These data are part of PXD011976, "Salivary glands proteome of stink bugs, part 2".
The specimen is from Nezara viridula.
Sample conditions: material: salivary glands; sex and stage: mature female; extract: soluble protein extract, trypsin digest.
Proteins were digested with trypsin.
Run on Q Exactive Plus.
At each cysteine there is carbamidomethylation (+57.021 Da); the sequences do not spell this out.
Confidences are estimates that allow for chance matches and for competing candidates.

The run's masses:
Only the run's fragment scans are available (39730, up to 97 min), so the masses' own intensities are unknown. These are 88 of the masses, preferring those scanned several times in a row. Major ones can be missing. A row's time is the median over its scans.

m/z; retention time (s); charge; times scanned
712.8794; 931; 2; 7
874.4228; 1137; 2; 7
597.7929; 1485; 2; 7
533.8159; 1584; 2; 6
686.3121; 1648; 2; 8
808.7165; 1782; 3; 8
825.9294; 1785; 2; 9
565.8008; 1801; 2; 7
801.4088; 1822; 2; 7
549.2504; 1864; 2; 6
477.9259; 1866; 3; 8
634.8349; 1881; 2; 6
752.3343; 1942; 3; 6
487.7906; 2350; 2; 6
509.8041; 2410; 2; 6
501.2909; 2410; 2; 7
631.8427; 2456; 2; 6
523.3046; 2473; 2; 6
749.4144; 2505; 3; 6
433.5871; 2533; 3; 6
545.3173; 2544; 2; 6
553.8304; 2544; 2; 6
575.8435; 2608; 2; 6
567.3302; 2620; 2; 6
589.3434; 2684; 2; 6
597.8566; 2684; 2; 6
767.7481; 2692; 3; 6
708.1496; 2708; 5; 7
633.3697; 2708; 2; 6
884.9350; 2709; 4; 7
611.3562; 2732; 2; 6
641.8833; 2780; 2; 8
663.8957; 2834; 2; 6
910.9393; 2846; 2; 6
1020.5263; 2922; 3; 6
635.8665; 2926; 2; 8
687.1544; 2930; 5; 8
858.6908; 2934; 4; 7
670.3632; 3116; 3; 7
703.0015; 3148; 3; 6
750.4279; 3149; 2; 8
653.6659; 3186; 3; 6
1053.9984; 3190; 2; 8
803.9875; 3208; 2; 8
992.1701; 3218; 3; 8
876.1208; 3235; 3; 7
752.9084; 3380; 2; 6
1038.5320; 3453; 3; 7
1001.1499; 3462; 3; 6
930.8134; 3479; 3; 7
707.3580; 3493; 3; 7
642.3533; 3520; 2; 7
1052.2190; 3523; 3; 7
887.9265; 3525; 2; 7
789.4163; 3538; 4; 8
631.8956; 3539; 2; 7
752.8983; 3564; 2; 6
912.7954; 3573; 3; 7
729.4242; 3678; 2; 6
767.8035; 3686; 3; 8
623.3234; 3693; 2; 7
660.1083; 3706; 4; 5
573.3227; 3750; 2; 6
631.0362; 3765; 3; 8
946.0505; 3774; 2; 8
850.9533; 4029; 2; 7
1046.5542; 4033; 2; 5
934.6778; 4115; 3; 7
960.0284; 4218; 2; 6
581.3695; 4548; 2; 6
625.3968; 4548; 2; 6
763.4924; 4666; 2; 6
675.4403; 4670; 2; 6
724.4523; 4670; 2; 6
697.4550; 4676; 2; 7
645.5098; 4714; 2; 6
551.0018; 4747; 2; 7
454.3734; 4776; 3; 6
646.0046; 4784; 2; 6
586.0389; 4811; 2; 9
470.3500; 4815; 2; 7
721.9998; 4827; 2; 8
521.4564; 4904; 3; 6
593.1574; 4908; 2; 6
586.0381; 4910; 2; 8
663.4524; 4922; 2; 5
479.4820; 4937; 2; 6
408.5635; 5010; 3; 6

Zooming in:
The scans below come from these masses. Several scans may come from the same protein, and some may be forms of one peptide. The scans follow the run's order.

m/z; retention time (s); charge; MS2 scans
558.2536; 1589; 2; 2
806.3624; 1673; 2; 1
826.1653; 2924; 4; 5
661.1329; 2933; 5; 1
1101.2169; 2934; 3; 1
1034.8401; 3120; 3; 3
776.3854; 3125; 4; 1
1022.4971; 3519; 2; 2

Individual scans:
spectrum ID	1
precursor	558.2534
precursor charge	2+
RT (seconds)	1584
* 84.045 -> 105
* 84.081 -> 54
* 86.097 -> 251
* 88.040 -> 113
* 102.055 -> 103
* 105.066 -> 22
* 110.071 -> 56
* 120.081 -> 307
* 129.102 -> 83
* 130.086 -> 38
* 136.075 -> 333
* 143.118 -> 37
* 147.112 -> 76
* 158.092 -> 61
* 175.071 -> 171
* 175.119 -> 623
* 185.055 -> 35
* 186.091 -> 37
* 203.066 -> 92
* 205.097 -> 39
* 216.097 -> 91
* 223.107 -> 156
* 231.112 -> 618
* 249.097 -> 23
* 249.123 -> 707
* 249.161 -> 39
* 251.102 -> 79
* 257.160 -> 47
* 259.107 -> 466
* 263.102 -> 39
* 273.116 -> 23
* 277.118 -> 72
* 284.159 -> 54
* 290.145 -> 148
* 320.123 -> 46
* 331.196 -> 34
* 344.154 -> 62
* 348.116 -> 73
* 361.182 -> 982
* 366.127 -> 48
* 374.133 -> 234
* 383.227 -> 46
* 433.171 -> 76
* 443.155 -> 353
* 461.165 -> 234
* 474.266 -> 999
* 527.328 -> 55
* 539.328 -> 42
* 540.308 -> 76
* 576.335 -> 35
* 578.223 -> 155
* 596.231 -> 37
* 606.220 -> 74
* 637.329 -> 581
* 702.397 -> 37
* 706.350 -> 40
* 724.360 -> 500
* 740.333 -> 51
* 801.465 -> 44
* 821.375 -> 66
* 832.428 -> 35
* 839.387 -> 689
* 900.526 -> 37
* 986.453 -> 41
Marked peaks:
m/z 474.266: y4
m/z 361.182: y3
m/z 249.123: a2
m/z 839.387: y7
m/z 175.119: y1
m/z 637.329: y5
m/z 724.360: y6
m/z 259.107: b2-H2O
m/z 136.075: imm Y
m/z 120.081: imm F
m/z 86.097: imm L/I
m/z 374.133: b3-H2O
m/z 461.165: b4-H2O
m/z 175.071: internal DS-CO
m/z 223.107: internal SY-CO
m/z 290.145: y2
m/z 88.040: imm D
m/z 84.045: imm E-H2O
m/z 102.055: a1
m/z 203.066: internal DS
m/z 251.102: internal SY
m/z 348.116: internal DSY-H2O
m/z 277.118: b2
m/z 821.375: y7-H2O
m/z 344.154: y3-NH3
m/z 158.092: y1-NH3
m/z 366.127: internal DSY
m/z 986.453: y8
m/z 706.350: y6-H2O
m/z 263.102: internal FD
m/z 185.055: internal DS-H2O
m/z 273.116: y2-NH3
Leading candidate: EFDSYIADR
Assignment confidence: 99%
From: Elongation factor 1-beta (NEZAVI_LOCUS13767, A0A9P0HPP7)

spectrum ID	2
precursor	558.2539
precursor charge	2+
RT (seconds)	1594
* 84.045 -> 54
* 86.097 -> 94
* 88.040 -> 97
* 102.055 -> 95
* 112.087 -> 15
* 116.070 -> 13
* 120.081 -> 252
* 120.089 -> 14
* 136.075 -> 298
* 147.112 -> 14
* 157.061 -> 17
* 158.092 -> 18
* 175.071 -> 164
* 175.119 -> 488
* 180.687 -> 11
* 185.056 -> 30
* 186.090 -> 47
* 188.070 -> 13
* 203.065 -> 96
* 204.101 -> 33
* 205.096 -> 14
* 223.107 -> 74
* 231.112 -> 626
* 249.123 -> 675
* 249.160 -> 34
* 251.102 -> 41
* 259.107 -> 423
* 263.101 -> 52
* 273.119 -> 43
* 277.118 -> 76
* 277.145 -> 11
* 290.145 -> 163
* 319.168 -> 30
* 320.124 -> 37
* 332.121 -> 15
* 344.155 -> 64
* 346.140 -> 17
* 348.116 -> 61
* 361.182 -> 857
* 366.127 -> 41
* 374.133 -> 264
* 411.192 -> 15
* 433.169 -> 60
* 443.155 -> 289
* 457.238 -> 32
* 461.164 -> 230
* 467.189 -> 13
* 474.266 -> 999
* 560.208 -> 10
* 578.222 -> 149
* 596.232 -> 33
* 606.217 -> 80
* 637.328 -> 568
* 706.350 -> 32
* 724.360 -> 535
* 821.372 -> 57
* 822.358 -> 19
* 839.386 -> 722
The same precursor as scan 1 and at about the same time. Recurring here: scan 1's b2, y1, y2, y3, y4, y5, y6 and y7.
Marked peaks:
m/z 474.266: y4
m/z 361.182: y3
m/z 839.386: y7
m/z 249.123: a2
m/z 637.328: y5
m/z 724.360: y6
m/z 175.119: y1
m/z 259.107: b2-H2O
m/z 136.075: imm Y
m/z 374.133: b3-H2O
m/z 120.081: imm F
m/z 461.164: b4-H2O
m/z 175.071: internal DS-CO
m/z 290.145: y2
m/z 88.040: imm D
m/z 203.065: internal DS
m/z 102.055: a1
m/z 86.097: imm L/I
m/z 277.118: b2
m/z 223.107: internal SY-CO
m/z 344.155: y3-NH3
m/z 348.116: internal DSY-H2O
m/z 821.372: y7-H2O
m/z 84.045: imm E-H2O
m/z 263.101: internal FD
m/z 273.119: y2-NH3
m/z 366.127: internal DSY
m/z 251.102: internal SY
m/z 706.350: y6-H2O
m/z 457.238: y4-NH3
m/z 185.056: internal DS-H2O
m/z 319.168: y5 2+
m/z 822.358: y7-NH3
m/z 158.092: y1-NH3
m/z 411.192: y7-H2O 2+
m/z 112.087: imm R-NH3
Leading candidate: EFDSYIADR
Assignment confidence: 99%
From: Elongation factor 1-beta (NEZAVI_LOCUS13767, A0A9P0HPP7)

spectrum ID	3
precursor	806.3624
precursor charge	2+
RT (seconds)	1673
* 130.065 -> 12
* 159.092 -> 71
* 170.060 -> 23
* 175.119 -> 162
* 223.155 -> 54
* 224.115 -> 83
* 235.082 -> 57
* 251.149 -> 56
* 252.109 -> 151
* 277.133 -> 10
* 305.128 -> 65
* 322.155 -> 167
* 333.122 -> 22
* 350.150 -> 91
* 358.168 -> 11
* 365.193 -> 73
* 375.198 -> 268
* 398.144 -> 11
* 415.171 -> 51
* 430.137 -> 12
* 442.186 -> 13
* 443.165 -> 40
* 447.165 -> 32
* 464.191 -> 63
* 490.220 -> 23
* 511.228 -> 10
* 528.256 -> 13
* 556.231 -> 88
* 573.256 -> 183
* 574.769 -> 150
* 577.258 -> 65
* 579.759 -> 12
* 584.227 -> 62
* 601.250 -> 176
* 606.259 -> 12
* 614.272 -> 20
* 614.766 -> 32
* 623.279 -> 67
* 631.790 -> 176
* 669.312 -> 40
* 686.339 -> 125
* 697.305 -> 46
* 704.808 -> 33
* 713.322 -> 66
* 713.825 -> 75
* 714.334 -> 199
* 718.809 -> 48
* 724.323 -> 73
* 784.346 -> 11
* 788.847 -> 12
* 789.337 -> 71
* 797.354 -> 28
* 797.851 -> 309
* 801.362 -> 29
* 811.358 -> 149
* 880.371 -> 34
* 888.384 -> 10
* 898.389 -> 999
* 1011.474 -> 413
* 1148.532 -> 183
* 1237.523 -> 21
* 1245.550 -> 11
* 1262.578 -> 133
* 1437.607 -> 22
Marked peaks:
m/z 898.389: y8
m/z 1011.474: y9
m/z 797.851: precursor-NH3 2+
m/z 375.198: y3
m/z 714.334: b5
m/z 573.256: a4
m/z 1148.532: y10
m/z 631.790: y11 2+
m/z 601.250: b4
m/z 322.155: a2
m/z 175.119: y1
m/z 252.109: internal NH
m/z 574.769: y10 2+
m/z 811.358: y7
m/z 1262.578: y11
m/z 686.339: a5
m/z 350.150: b2
m/z 224.115: internal NH-CO
m/z 713.825: y12 2+ 13C
m/z 724.323: y6
m/z 365.193: internal NHI
m/z 159.092: imm W
m/z 623.279: y11-NH3 2+
m/z 713.322: y12 2+
m/z 577.258: y5
m/z 464.191: b3
m/z 584.227: b4-NH3
m/z 251.149: internal HI
m/z 223.155: internal HI-CO
m/z 415.171: internal YNH
m/z 697.305: b5-NH3
m/z 880.371: y8-H2O
m/z 704.808: y12-NH3 2+
m/z 447.165: b3-NH3
m/z 801.362: b6
m/z 797.354: precursor-H2O 2+
m/z 490.220: y4
m/z 1437.607: b12
m/z 1237.523: b10
m/z 528.256: internal YNHI
m/z 784.346: b6-NH3
m/z 358.168: y3-NH3
m/z 1245.550: y11-NH3
Leading candidate: WYNHISSFSDAER
Assignment confidence: 99%
From: Elongation factor 1-beta (NEZAVI_LOCUS13767, A0A9P0HPP7)

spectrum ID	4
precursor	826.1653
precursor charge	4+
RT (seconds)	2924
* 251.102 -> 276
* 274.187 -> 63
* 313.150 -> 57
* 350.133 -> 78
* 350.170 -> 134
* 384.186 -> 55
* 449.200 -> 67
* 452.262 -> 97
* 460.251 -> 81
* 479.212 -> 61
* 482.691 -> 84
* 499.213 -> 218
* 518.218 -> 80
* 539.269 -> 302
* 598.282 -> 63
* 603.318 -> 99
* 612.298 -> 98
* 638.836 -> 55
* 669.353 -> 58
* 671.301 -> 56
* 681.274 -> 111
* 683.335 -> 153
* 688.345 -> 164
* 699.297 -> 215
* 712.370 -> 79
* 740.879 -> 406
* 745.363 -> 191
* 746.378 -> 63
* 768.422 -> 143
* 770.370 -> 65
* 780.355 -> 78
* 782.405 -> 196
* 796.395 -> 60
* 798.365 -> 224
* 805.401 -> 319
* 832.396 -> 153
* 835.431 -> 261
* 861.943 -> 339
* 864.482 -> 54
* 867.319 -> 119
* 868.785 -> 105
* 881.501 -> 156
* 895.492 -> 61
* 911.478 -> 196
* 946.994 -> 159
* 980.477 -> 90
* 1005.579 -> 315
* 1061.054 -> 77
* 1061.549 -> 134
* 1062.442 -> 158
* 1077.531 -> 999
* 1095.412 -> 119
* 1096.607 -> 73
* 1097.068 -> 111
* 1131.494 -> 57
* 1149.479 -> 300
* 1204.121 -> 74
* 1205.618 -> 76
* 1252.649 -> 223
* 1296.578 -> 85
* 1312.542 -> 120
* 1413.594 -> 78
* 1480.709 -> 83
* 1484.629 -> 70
Marked peaks:
m/z 1077.531: y10
m/z 740.879: y14 2+
m/z 861.943: y16 2+
m/z 805.401: y15 2+
m/z 539.269: y10 2+
m/z 251.102: b2
m/z 835.431: y24 3+
m/z 798.365: b7
m/z 1252.649: y24 2+
m/z 499.213: internal PSQAD
m/z 699.297: b6
m/z 911.478: y17 2+
m/z 946.994: y18 2+
m/z 1061.549: y20 2+ 13C
m/z 350.170: b3
m/z 603.318: y11 2+
m/z 612.298: internal PSQADL
m/z 452.262: y4
m/z 980.477: y9
m/z 1296.578: b12
m/z 1480.709: b14
m/z 518.218: b5-H2O
m/z 712.370: y13 2+
m/z 780.355: b7-H2O
m/z 350.133: internal EGY
m/z 1061.054: y20 2+
m/z 1205.618: y11
m/z 1204.121: y23 2+
m/z 449.200: internal YVEG
m/z 770.370: a7
m/z 479.212: b4
m/z 796.395: y7
m/z 313.150: internal PSQ
m/z 671.301: a6
m/z 638.836: y12 2+
m/z 384.186: internal PSQA
Leading candidate: SYVEGYVPSQADLAVLEGFAKPPSDQTPHAK
Assignment confidence: 99%
From: Elongation factor 1-beta (NEZAVI_LOCUS13767, A0A9P0HPP7)

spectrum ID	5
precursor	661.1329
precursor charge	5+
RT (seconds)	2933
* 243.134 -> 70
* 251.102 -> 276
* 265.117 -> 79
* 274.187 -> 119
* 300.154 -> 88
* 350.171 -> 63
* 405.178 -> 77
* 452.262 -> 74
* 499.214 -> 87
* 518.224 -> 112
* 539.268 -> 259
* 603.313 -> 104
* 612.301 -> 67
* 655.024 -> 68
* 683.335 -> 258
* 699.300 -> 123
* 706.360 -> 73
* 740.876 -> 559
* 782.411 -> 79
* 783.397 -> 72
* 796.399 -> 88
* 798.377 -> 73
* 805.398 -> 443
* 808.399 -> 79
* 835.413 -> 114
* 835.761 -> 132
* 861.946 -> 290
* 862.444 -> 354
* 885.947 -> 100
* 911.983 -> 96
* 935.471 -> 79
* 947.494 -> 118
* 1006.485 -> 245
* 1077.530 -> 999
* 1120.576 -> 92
The same neutral mass as scan 4, at another charge and at about the same time. Shared peaks include that scan's y4, y7, y10, y10 2+, y11 2+, y14 2+, y15 2+ and y16 2+.
Marked peaks:
m/z 1077.530: y10
m/z 740.876: y14 2+
m/z 805.398: y15 2+
m/z 862.444: y16 2+ 13C
m/z 861.946: y16 2+
m/z 251.102: b2
m/z 539.268: y10 2+
m/z 699.300: b6
m/z 518.224: b5-H2O
m/z 603.313: y11 2+
m/z 300.154: internal ADL
m/z 796.399: y7
m/z 499.214: internal PSQAD
m/z 405.178: internal EGFA
m/z 452.262: y4
m/z 798.377: b7
m/z 243.134: internal LE
m/z 612.301: internal PSQADL
m/z 350.171: b3
Leading candidate: SYVEGYVPSQADLAVLEGFAKPPSDQTPHAK
Assignment confidence: 90%
From: Elongation factor 1-beta (NEZAVI_LOCUS13767, A0A9P0HPP7)

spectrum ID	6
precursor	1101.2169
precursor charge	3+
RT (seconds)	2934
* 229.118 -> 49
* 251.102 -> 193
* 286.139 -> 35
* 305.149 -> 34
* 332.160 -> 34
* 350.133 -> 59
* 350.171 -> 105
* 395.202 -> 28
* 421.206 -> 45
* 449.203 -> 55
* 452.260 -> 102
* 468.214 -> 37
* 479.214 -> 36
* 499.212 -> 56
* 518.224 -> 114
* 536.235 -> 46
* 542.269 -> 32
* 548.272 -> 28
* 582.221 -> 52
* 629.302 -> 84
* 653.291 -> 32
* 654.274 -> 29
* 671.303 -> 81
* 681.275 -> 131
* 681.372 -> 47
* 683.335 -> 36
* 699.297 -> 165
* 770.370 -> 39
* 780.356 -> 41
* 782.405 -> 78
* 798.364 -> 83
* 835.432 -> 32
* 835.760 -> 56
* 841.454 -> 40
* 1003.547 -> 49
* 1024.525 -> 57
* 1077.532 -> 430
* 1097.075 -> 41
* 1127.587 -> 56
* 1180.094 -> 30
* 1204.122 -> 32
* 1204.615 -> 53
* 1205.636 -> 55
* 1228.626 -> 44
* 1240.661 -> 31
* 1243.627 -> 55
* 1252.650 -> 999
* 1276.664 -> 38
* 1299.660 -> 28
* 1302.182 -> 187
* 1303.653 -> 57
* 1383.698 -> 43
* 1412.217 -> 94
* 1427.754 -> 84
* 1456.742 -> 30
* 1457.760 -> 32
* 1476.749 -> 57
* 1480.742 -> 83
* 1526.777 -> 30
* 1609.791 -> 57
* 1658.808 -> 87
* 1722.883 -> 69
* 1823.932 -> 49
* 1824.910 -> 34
The same neutral mass as scan 5, in a different charge state and at about the same time. Shared peaks include that scan's b2, b3, b6, b7, y4 and y10.
Marked peaks:
m/z 1252.650: y24 2+
m/z 1077.532: y10
m/z 251.102: b2
m/z 1302.182: y25 2+
m/z 699.297: b6
m/z 681.275: b6-H2O
m/z 518.224: b5-H2O
m/z 350.171: b3
m/z 452.260: y4
m/z 1412.217: y27 2+
m/z 798.364: b7
m/z 1480.742: y14
m/z 671.303: a6
m/z 1722.883: y16
m/z 350.133: internal EGY
m/z 1609.791: y15
m/z 1476.749: y28 2+
m/z 499.212: internal PSQAD
m/z 449.203: internal YVEG
m/z 1205.636: y11
m/z 1243.627: y24-H2O 2+
m/z 1204.615: y23 2+ 13C
m/z 1003.547: y19 2+
m/z 229.118: internal VE
m/z 681.372: y6
m/z 536.235: b5
m/z 1383.698: y26 2+
m/z 780.356: b7-H2O
m/z 770.370: a7
m/z 1276.664: y12
m/z 479.214: b4
m/z 286.139: internal VEG
m/z 332.160: b3-H2O
m/z 1204.122: y23 2+
Leading candidate: SYVEGYVPSQADLAVLEGFAKPPSDQTPHAK
Assignment confidence: 99%
From: Elongation factor 1-beta (NEZAVI_LOCUS13767, A0A9P0HPP7)

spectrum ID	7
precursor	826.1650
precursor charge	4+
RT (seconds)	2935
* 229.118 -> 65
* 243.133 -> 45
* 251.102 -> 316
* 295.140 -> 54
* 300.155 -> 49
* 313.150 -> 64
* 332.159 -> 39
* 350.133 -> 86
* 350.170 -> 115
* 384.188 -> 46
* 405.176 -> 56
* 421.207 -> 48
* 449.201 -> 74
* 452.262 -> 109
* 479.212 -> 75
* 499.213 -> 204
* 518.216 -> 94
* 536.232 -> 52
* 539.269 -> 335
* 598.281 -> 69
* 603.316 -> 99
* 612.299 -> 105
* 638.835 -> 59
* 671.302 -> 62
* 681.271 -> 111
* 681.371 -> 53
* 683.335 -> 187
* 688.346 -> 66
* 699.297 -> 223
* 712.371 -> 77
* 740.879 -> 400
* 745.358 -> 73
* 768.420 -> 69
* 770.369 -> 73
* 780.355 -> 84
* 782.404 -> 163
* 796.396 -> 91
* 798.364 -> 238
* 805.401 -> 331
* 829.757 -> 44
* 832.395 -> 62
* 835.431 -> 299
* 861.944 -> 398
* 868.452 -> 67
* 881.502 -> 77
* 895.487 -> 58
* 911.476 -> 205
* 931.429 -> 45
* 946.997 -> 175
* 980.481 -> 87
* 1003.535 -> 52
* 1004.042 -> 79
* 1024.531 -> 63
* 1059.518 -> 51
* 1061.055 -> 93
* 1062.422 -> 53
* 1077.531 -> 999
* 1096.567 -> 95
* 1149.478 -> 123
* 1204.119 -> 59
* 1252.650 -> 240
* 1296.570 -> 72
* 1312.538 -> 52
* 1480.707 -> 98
Same precursor as scan 4 and at about the same time. Recurring here: that scan's y15 2+, y16 2+, y17 2+, y18 2+, y20 2+, y23 2+, y24 2+ and y24 3+.
Marked peaks:
m/z 1077.531: y10
m/z 740.879: y14 2+
m/z 861.944: y16 2+
m/z 539.269: y10 2+
m/z 805.401: y15 2+
m/z 251.102: b2
m/z 835.431: y24 3+
m/z 1252.650: y24 2+
m/z 798.364: b7
m/z 699.297: b6
m/z 911.476: y17 2+
m/z 499.213: internal PSQAD
m/z 946.997: y18 2+
m/z 350.170: b3
m/z 452.262: y4
m/z 612.299: internal PSQADL
m/z 603.316: y11 2+
m/z 1480.707: b14
m/z 1096.567: y21 2+
m/z 1061.055: y20 2+
m/z 796.396: y7
m/z 980.481: y9
m/z 350.133: internal EGY
m/z 780.355: b7-H2O
m/z 1004.042: y19 2+ 13C
m/z 712.371: y13 2+
m/z 479.212: b4
m/z 449.201: internal YVEG
m/z 770.369: a7
m/z 1296.570: b12
m/z 868.452: y25 3+
m/z 229.118: internal VE
m/z 313.150: internal PSQ
m/z 671.302: a6
m/z 638.835: y12 2+
m/z 1204.119: y23 2+
m/z 405.176: internal EGFA
m/z 295.140: internal PSQ-H2O
m/z 681.371: y6
m/z 536.232: b5
m/z 1003.535: y19 2+
m/z 1059.518: y10-H2O
m/z 300.155: internal ADL
m/z 384.188: internal PSQA
m/z 243.133: internal LE
m/z 332.159: b3-H2O
Leading candidate: SYVEGYVPSQADLAVLEGFAKPPSDQTPHAK
Assignment confidence: 99%
From: Elongation factor 1-beta (NEZAVI_LOCUS13767, A0A9P0HPP7)

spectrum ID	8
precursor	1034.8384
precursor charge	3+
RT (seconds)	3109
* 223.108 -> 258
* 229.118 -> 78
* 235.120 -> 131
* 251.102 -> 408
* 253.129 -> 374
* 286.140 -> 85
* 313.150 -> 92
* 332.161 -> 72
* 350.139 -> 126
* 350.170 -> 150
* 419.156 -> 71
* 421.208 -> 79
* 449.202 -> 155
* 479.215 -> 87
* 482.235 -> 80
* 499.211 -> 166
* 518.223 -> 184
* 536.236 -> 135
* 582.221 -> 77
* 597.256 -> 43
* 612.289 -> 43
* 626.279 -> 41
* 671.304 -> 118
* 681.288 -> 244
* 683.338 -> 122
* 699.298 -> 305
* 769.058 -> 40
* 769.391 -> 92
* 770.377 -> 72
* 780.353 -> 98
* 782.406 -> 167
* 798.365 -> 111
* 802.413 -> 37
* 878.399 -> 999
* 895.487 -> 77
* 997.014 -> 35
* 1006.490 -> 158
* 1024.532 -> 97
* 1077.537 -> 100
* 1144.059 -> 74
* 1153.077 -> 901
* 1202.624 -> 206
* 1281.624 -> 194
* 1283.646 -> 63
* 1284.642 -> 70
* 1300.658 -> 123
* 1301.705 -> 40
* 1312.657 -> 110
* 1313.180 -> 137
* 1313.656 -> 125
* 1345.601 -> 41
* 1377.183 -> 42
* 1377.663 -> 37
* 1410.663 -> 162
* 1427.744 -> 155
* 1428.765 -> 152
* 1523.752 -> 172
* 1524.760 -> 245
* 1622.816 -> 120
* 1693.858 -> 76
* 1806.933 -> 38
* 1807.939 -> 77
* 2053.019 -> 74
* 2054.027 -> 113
Against scan 5, this peptide measures about 199.13 Da lighter. The peaks in common include scan 5's b2, b3, b6 and b7. Shifted by that mass: scan 5's y4 to 253.129 (y2 here), y7 to 597.256 (y5 here), y10 to 878.399 (y8 here).
Marked peaks:
m/z 878.399: y8
m/z 1153.077: y22 2+
m/z 251.102: b2
m/z 253.129: y2
m/z 699.298: b6
m/z 223.108: a2
m/z 1524.760: y14 13C
m/z 681.288: b6-H2O
m/z 1202.624: y23 2+
m/z 1281.624: y12
m/z 518.223: b5-H2O
m/z 1523.752: y14
m/z 499.211: internal PSQAD
m/z 1410.663: y13
m/z 1006.490: y9
m/z 449.202: internal YVEG
m/z 350.170: b3
m/z 536.236: b5
m/z 235.120: y2-H2O
m/z 1622.816: y15
m/z 671.304: a6
m/z 798.365: b7
m/z 1312.657: y25 2+
m/z 1077.537: y10
m/z 780.353: b7-H2O
m/z 313.150: internal PSQ
m/z 479.215: b4
m/z 286.140: internal VEG
m/z 482.235: y4
m/z 229.118: internal VE
m/z 1807.939: y17 13C
m/z 1693.858: y16
m/z 1144.059: y22-H2O 2+
m/z 332.161: b3-H2O
m/z 770.377: a7
m/z 597.256: y5
m/z 1377.183: y26 2+
m/z 626.279: internal PPSDQT
m/z 1806.933: y17
m/z 997.014: y19 2+
Leading candidate: SYVEGYVPSQADLAVLEGFAKPPSDQTPH
Assignment confidence: 99%
From: Elongation factor 1-beta (NEZAVI_LOCUS13767, A0A9P0HPP7)

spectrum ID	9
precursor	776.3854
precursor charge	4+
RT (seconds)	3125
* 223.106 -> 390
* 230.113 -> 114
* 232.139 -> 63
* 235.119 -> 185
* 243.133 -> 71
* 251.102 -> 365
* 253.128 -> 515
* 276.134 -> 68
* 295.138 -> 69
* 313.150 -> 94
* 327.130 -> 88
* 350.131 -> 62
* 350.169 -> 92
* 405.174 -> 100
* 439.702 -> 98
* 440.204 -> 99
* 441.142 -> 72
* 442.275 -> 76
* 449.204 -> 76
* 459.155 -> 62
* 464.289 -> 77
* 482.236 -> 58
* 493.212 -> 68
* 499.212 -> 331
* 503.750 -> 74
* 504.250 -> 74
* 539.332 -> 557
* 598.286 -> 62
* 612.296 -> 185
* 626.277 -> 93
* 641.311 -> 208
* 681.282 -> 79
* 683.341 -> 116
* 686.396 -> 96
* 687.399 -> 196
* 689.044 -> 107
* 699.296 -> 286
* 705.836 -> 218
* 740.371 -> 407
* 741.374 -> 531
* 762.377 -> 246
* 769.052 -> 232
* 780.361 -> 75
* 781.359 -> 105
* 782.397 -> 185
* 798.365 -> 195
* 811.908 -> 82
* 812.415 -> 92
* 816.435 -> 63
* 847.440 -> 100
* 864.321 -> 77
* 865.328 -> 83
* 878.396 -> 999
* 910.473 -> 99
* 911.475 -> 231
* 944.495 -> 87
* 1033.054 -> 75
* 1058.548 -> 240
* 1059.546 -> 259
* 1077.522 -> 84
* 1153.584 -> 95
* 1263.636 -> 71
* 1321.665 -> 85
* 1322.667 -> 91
The same neutral mass as scan 8, in a different charge state and at about the same time. Recurring here: that scan's b2, b3, b6, b7, y2, y4, y8 and y10.
Marked peaks:
m/z 878.396: y8
m/z 253.128: y2
m/z 223.106: a2
m/z 251.102: b2
m/z 499.212: internal PSQAD
m/z 699.296: b6
m/z 762.377: y14 2+
m/z 769.052: y22 3+
m/z 705.836: y13 2+
m/z 641.311: y12 2+
m/z 798.365: b7
m/z 235.119: y2-H2O
m/z 612.296: internal PSQADL
m/z 230.113: internal QT
m/z 405.174: internal EGFA
m/z 440.204: y8 2+ 13C
m/z 439.702: y8 2+
m/z 313.150: internal PSQ
m/z 626.277: internal PPSDQT
m/z 812.415: y15 2+ 13C
m/z 350.169: b3
m/z 1077.522: y10
m/z 811.908: y15 2+
m/z 681.282: b6-H2O
m/z 449.204: internal YVEG
m/z 780.361: b7-H2O
m/z 504.250: y9 2+ 13C
m/z 503.750: y9 2+
m/z 243.133: internal LE
m/z 295.138: internal PSQ-H2O
m/z 276.134: internal GFA
m/z 350.131: internal EGY
m/z 482.236: y4
Leading candidate: SYVEGYVPSQADLAVLEGFAKPPSDQTPH
Assignment confidence: 99%
From: Elongation factor 1-beta (NEZAVI_LOCUS13767, A0A9P0HPP7)

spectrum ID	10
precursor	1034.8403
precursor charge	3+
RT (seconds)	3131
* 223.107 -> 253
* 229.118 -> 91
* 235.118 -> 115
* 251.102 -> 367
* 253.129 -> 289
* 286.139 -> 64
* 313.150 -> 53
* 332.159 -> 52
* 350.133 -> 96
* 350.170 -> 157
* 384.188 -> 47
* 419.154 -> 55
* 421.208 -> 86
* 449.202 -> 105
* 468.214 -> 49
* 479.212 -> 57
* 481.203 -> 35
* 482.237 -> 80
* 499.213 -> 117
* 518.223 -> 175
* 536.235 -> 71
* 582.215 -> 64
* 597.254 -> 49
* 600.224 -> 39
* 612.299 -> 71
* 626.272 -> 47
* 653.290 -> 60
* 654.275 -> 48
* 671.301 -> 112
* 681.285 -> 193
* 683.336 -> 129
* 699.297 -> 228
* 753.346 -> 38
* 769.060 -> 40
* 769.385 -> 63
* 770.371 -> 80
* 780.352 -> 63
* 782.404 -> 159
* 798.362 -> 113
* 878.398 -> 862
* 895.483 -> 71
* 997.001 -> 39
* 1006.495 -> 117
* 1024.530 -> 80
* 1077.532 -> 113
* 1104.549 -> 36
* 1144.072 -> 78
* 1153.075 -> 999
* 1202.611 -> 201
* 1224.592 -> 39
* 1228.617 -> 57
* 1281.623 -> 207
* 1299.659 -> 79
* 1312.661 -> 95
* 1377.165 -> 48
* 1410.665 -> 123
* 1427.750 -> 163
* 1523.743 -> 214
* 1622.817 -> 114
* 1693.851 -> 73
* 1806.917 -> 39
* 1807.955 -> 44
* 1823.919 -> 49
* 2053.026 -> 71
The same precursor as scan 8 and at about the same time. The peaks in common include scan 8's y15, y16, y17, y19 2+, y22 2+, y23 2+, y25 2+ and y26 2+.
Marked peaks:
m/z 1153.075: y22 2+
m/z 878.398: y8
m/z 251.102: b2
m/z 253.129: y2
m/z 223.107: a2
m/z 699.297: b6
m/z 1523.743: y14
m/z 1281.623: y12
m/z 1202.611: y23 2+
m/z 681.285: b6-H2O
m/z 518.223: b5-H2O
m/z 350.170: b3
m/z 1410.665: y13
m/z 1006.495: y9
m/z 499.213: internal PSQAD
m/z 235.118: y2-H2O
m/z 1622.817: y15
m/z 798.362: b7
m/z 1077.532: y10
m/z 671.301: a6
m/z 449.202: internal YVEG
m/z 350.133: internal EGY
m/z 1312.661: y25 2+
m/z 229.118: internal VE
m/z 482.237: y4
m/z 770.371: a7
m/z 1144.072: y22-H2O 2+
m/z 1693.851: y16
m/z 612.299: internal PSQADL
m/z 536.235: b5
m/z 286.139: internal VEG
m/z 780.352: b7-H2O
m/z 479.212: b4
m/z 313.150: internal PSQ
m/z 332.159: b3-H2O
m/z 597.254: y5
m/z 1377.165: y26 2+
m/z 384.188: internal PSQA
m/z 1224.592: y11
m/z 997.001: y19 2+
m/z 1806.917: y17
m/z 1104.549: y21 2+
Leading candidate: SYVEGYVPSQADLAVLEGFAKPPSDQTPH
Assignment confidence: 99%
From: Elongation factor 1-beta (NEZAVI_LOCUS13767, A0A9P0HPP7)

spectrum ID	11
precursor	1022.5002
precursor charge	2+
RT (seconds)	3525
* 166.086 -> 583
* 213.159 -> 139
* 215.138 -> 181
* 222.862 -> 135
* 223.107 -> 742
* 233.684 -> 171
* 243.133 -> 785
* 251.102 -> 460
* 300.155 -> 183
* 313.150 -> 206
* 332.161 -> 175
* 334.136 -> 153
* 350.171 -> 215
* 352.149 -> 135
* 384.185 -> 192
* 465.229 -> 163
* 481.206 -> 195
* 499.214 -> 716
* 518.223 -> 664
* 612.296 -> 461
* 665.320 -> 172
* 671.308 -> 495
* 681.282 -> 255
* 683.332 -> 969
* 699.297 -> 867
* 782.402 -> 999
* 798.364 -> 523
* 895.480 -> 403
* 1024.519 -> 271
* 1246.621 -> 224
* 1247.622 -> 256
Relative to scan 8, this peptide measures about 1058.51 Da lighter. Recurring here: that scan's b2, b3, b6 and b7. Shifted by that mass: scan 8's y13 to 352.149 (y3 here).
Marked peaks:
m/z 699.297: b6
m/z 243.133: internal LE
m/z 223.107: y2
m/z 499.214: internal PSQAD
m/z 518.223: b5-H2O
m/z 166.086: y1
m/z 798.364: b7
m/z 612.296: internal PSQADL
m/z 251.102: b2
m/z 1247.622: y12 13C
m/z 681.282: b6-H2O
m/z 1246.621: y12
m/z 350.171: b3
m/z 313.150: internal PSQ
m/z 384.185: internal PSQA
m/z 300.155: internal ADL
m/z 215.138: internal LE-CO
m/z 332.161: b3-H2O
m/z 465.229: y4
m/z 334.136: y3-H2O
m/z 213.159: internal VL
m/z 352.149: y3
Leading candidate: SYVEGYVPSQADLAVLEGF
Assignment confidence: 90%
From: Elongation factor 1-beta (NEZAVI_LOCUS13767, A0A9P0HPP7)

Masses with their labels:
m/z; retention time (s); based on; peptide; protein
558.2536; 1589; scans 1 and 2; EFDSYIADR; Elongation factor 1-beta (A0A9P0HPP7)
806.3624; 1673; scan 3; WYNHISSFSDAER; Elongation factor 1-beta (A0A9P0HPP7)
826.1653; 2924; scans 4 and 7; SYVEGYVPSQADLAVLEGFAKPPSDQTPHAK; Elongation factor 1-beta (A0A9P0HPP7)
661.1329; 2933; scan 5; SYVEGYVPSQADLAVLEGFAKPPSDQTPHAK; Elongation factor 1-beta (A0A9P0HPP7)
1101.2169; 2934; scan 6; SYVEGYVPSQADLAVLEGFAKPPSDQTPHAK; Elongation factor 1-beta (A0A9P0HPP7)
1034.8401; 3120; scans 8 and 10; SYVEGYVPSQADLAVLEGFAKPPSDQTPH; Elongation factor 1-beta (A0A9P0HPP7)
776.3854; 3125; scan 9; SYVEGYVPSQADLAVLEGFAKPPSDQTPH; Elongation factor 1-beta (A0A9P0HPP7)
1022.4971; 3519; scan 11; SYVEGYVPSQADLAVLEGF; Elongation factor 1-beta (A0A9P0HPP7)

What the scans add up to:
- Scans 1, 2, 3, 4, 5, 6, 7, 8, 9, 10 and 11: 5 peptides of Elongation factor 1-beta (NEZAVI_LOCUS13767, A0A9P0HPP7). These scans cover residues 14-53 and 55-67 of its 230 residues.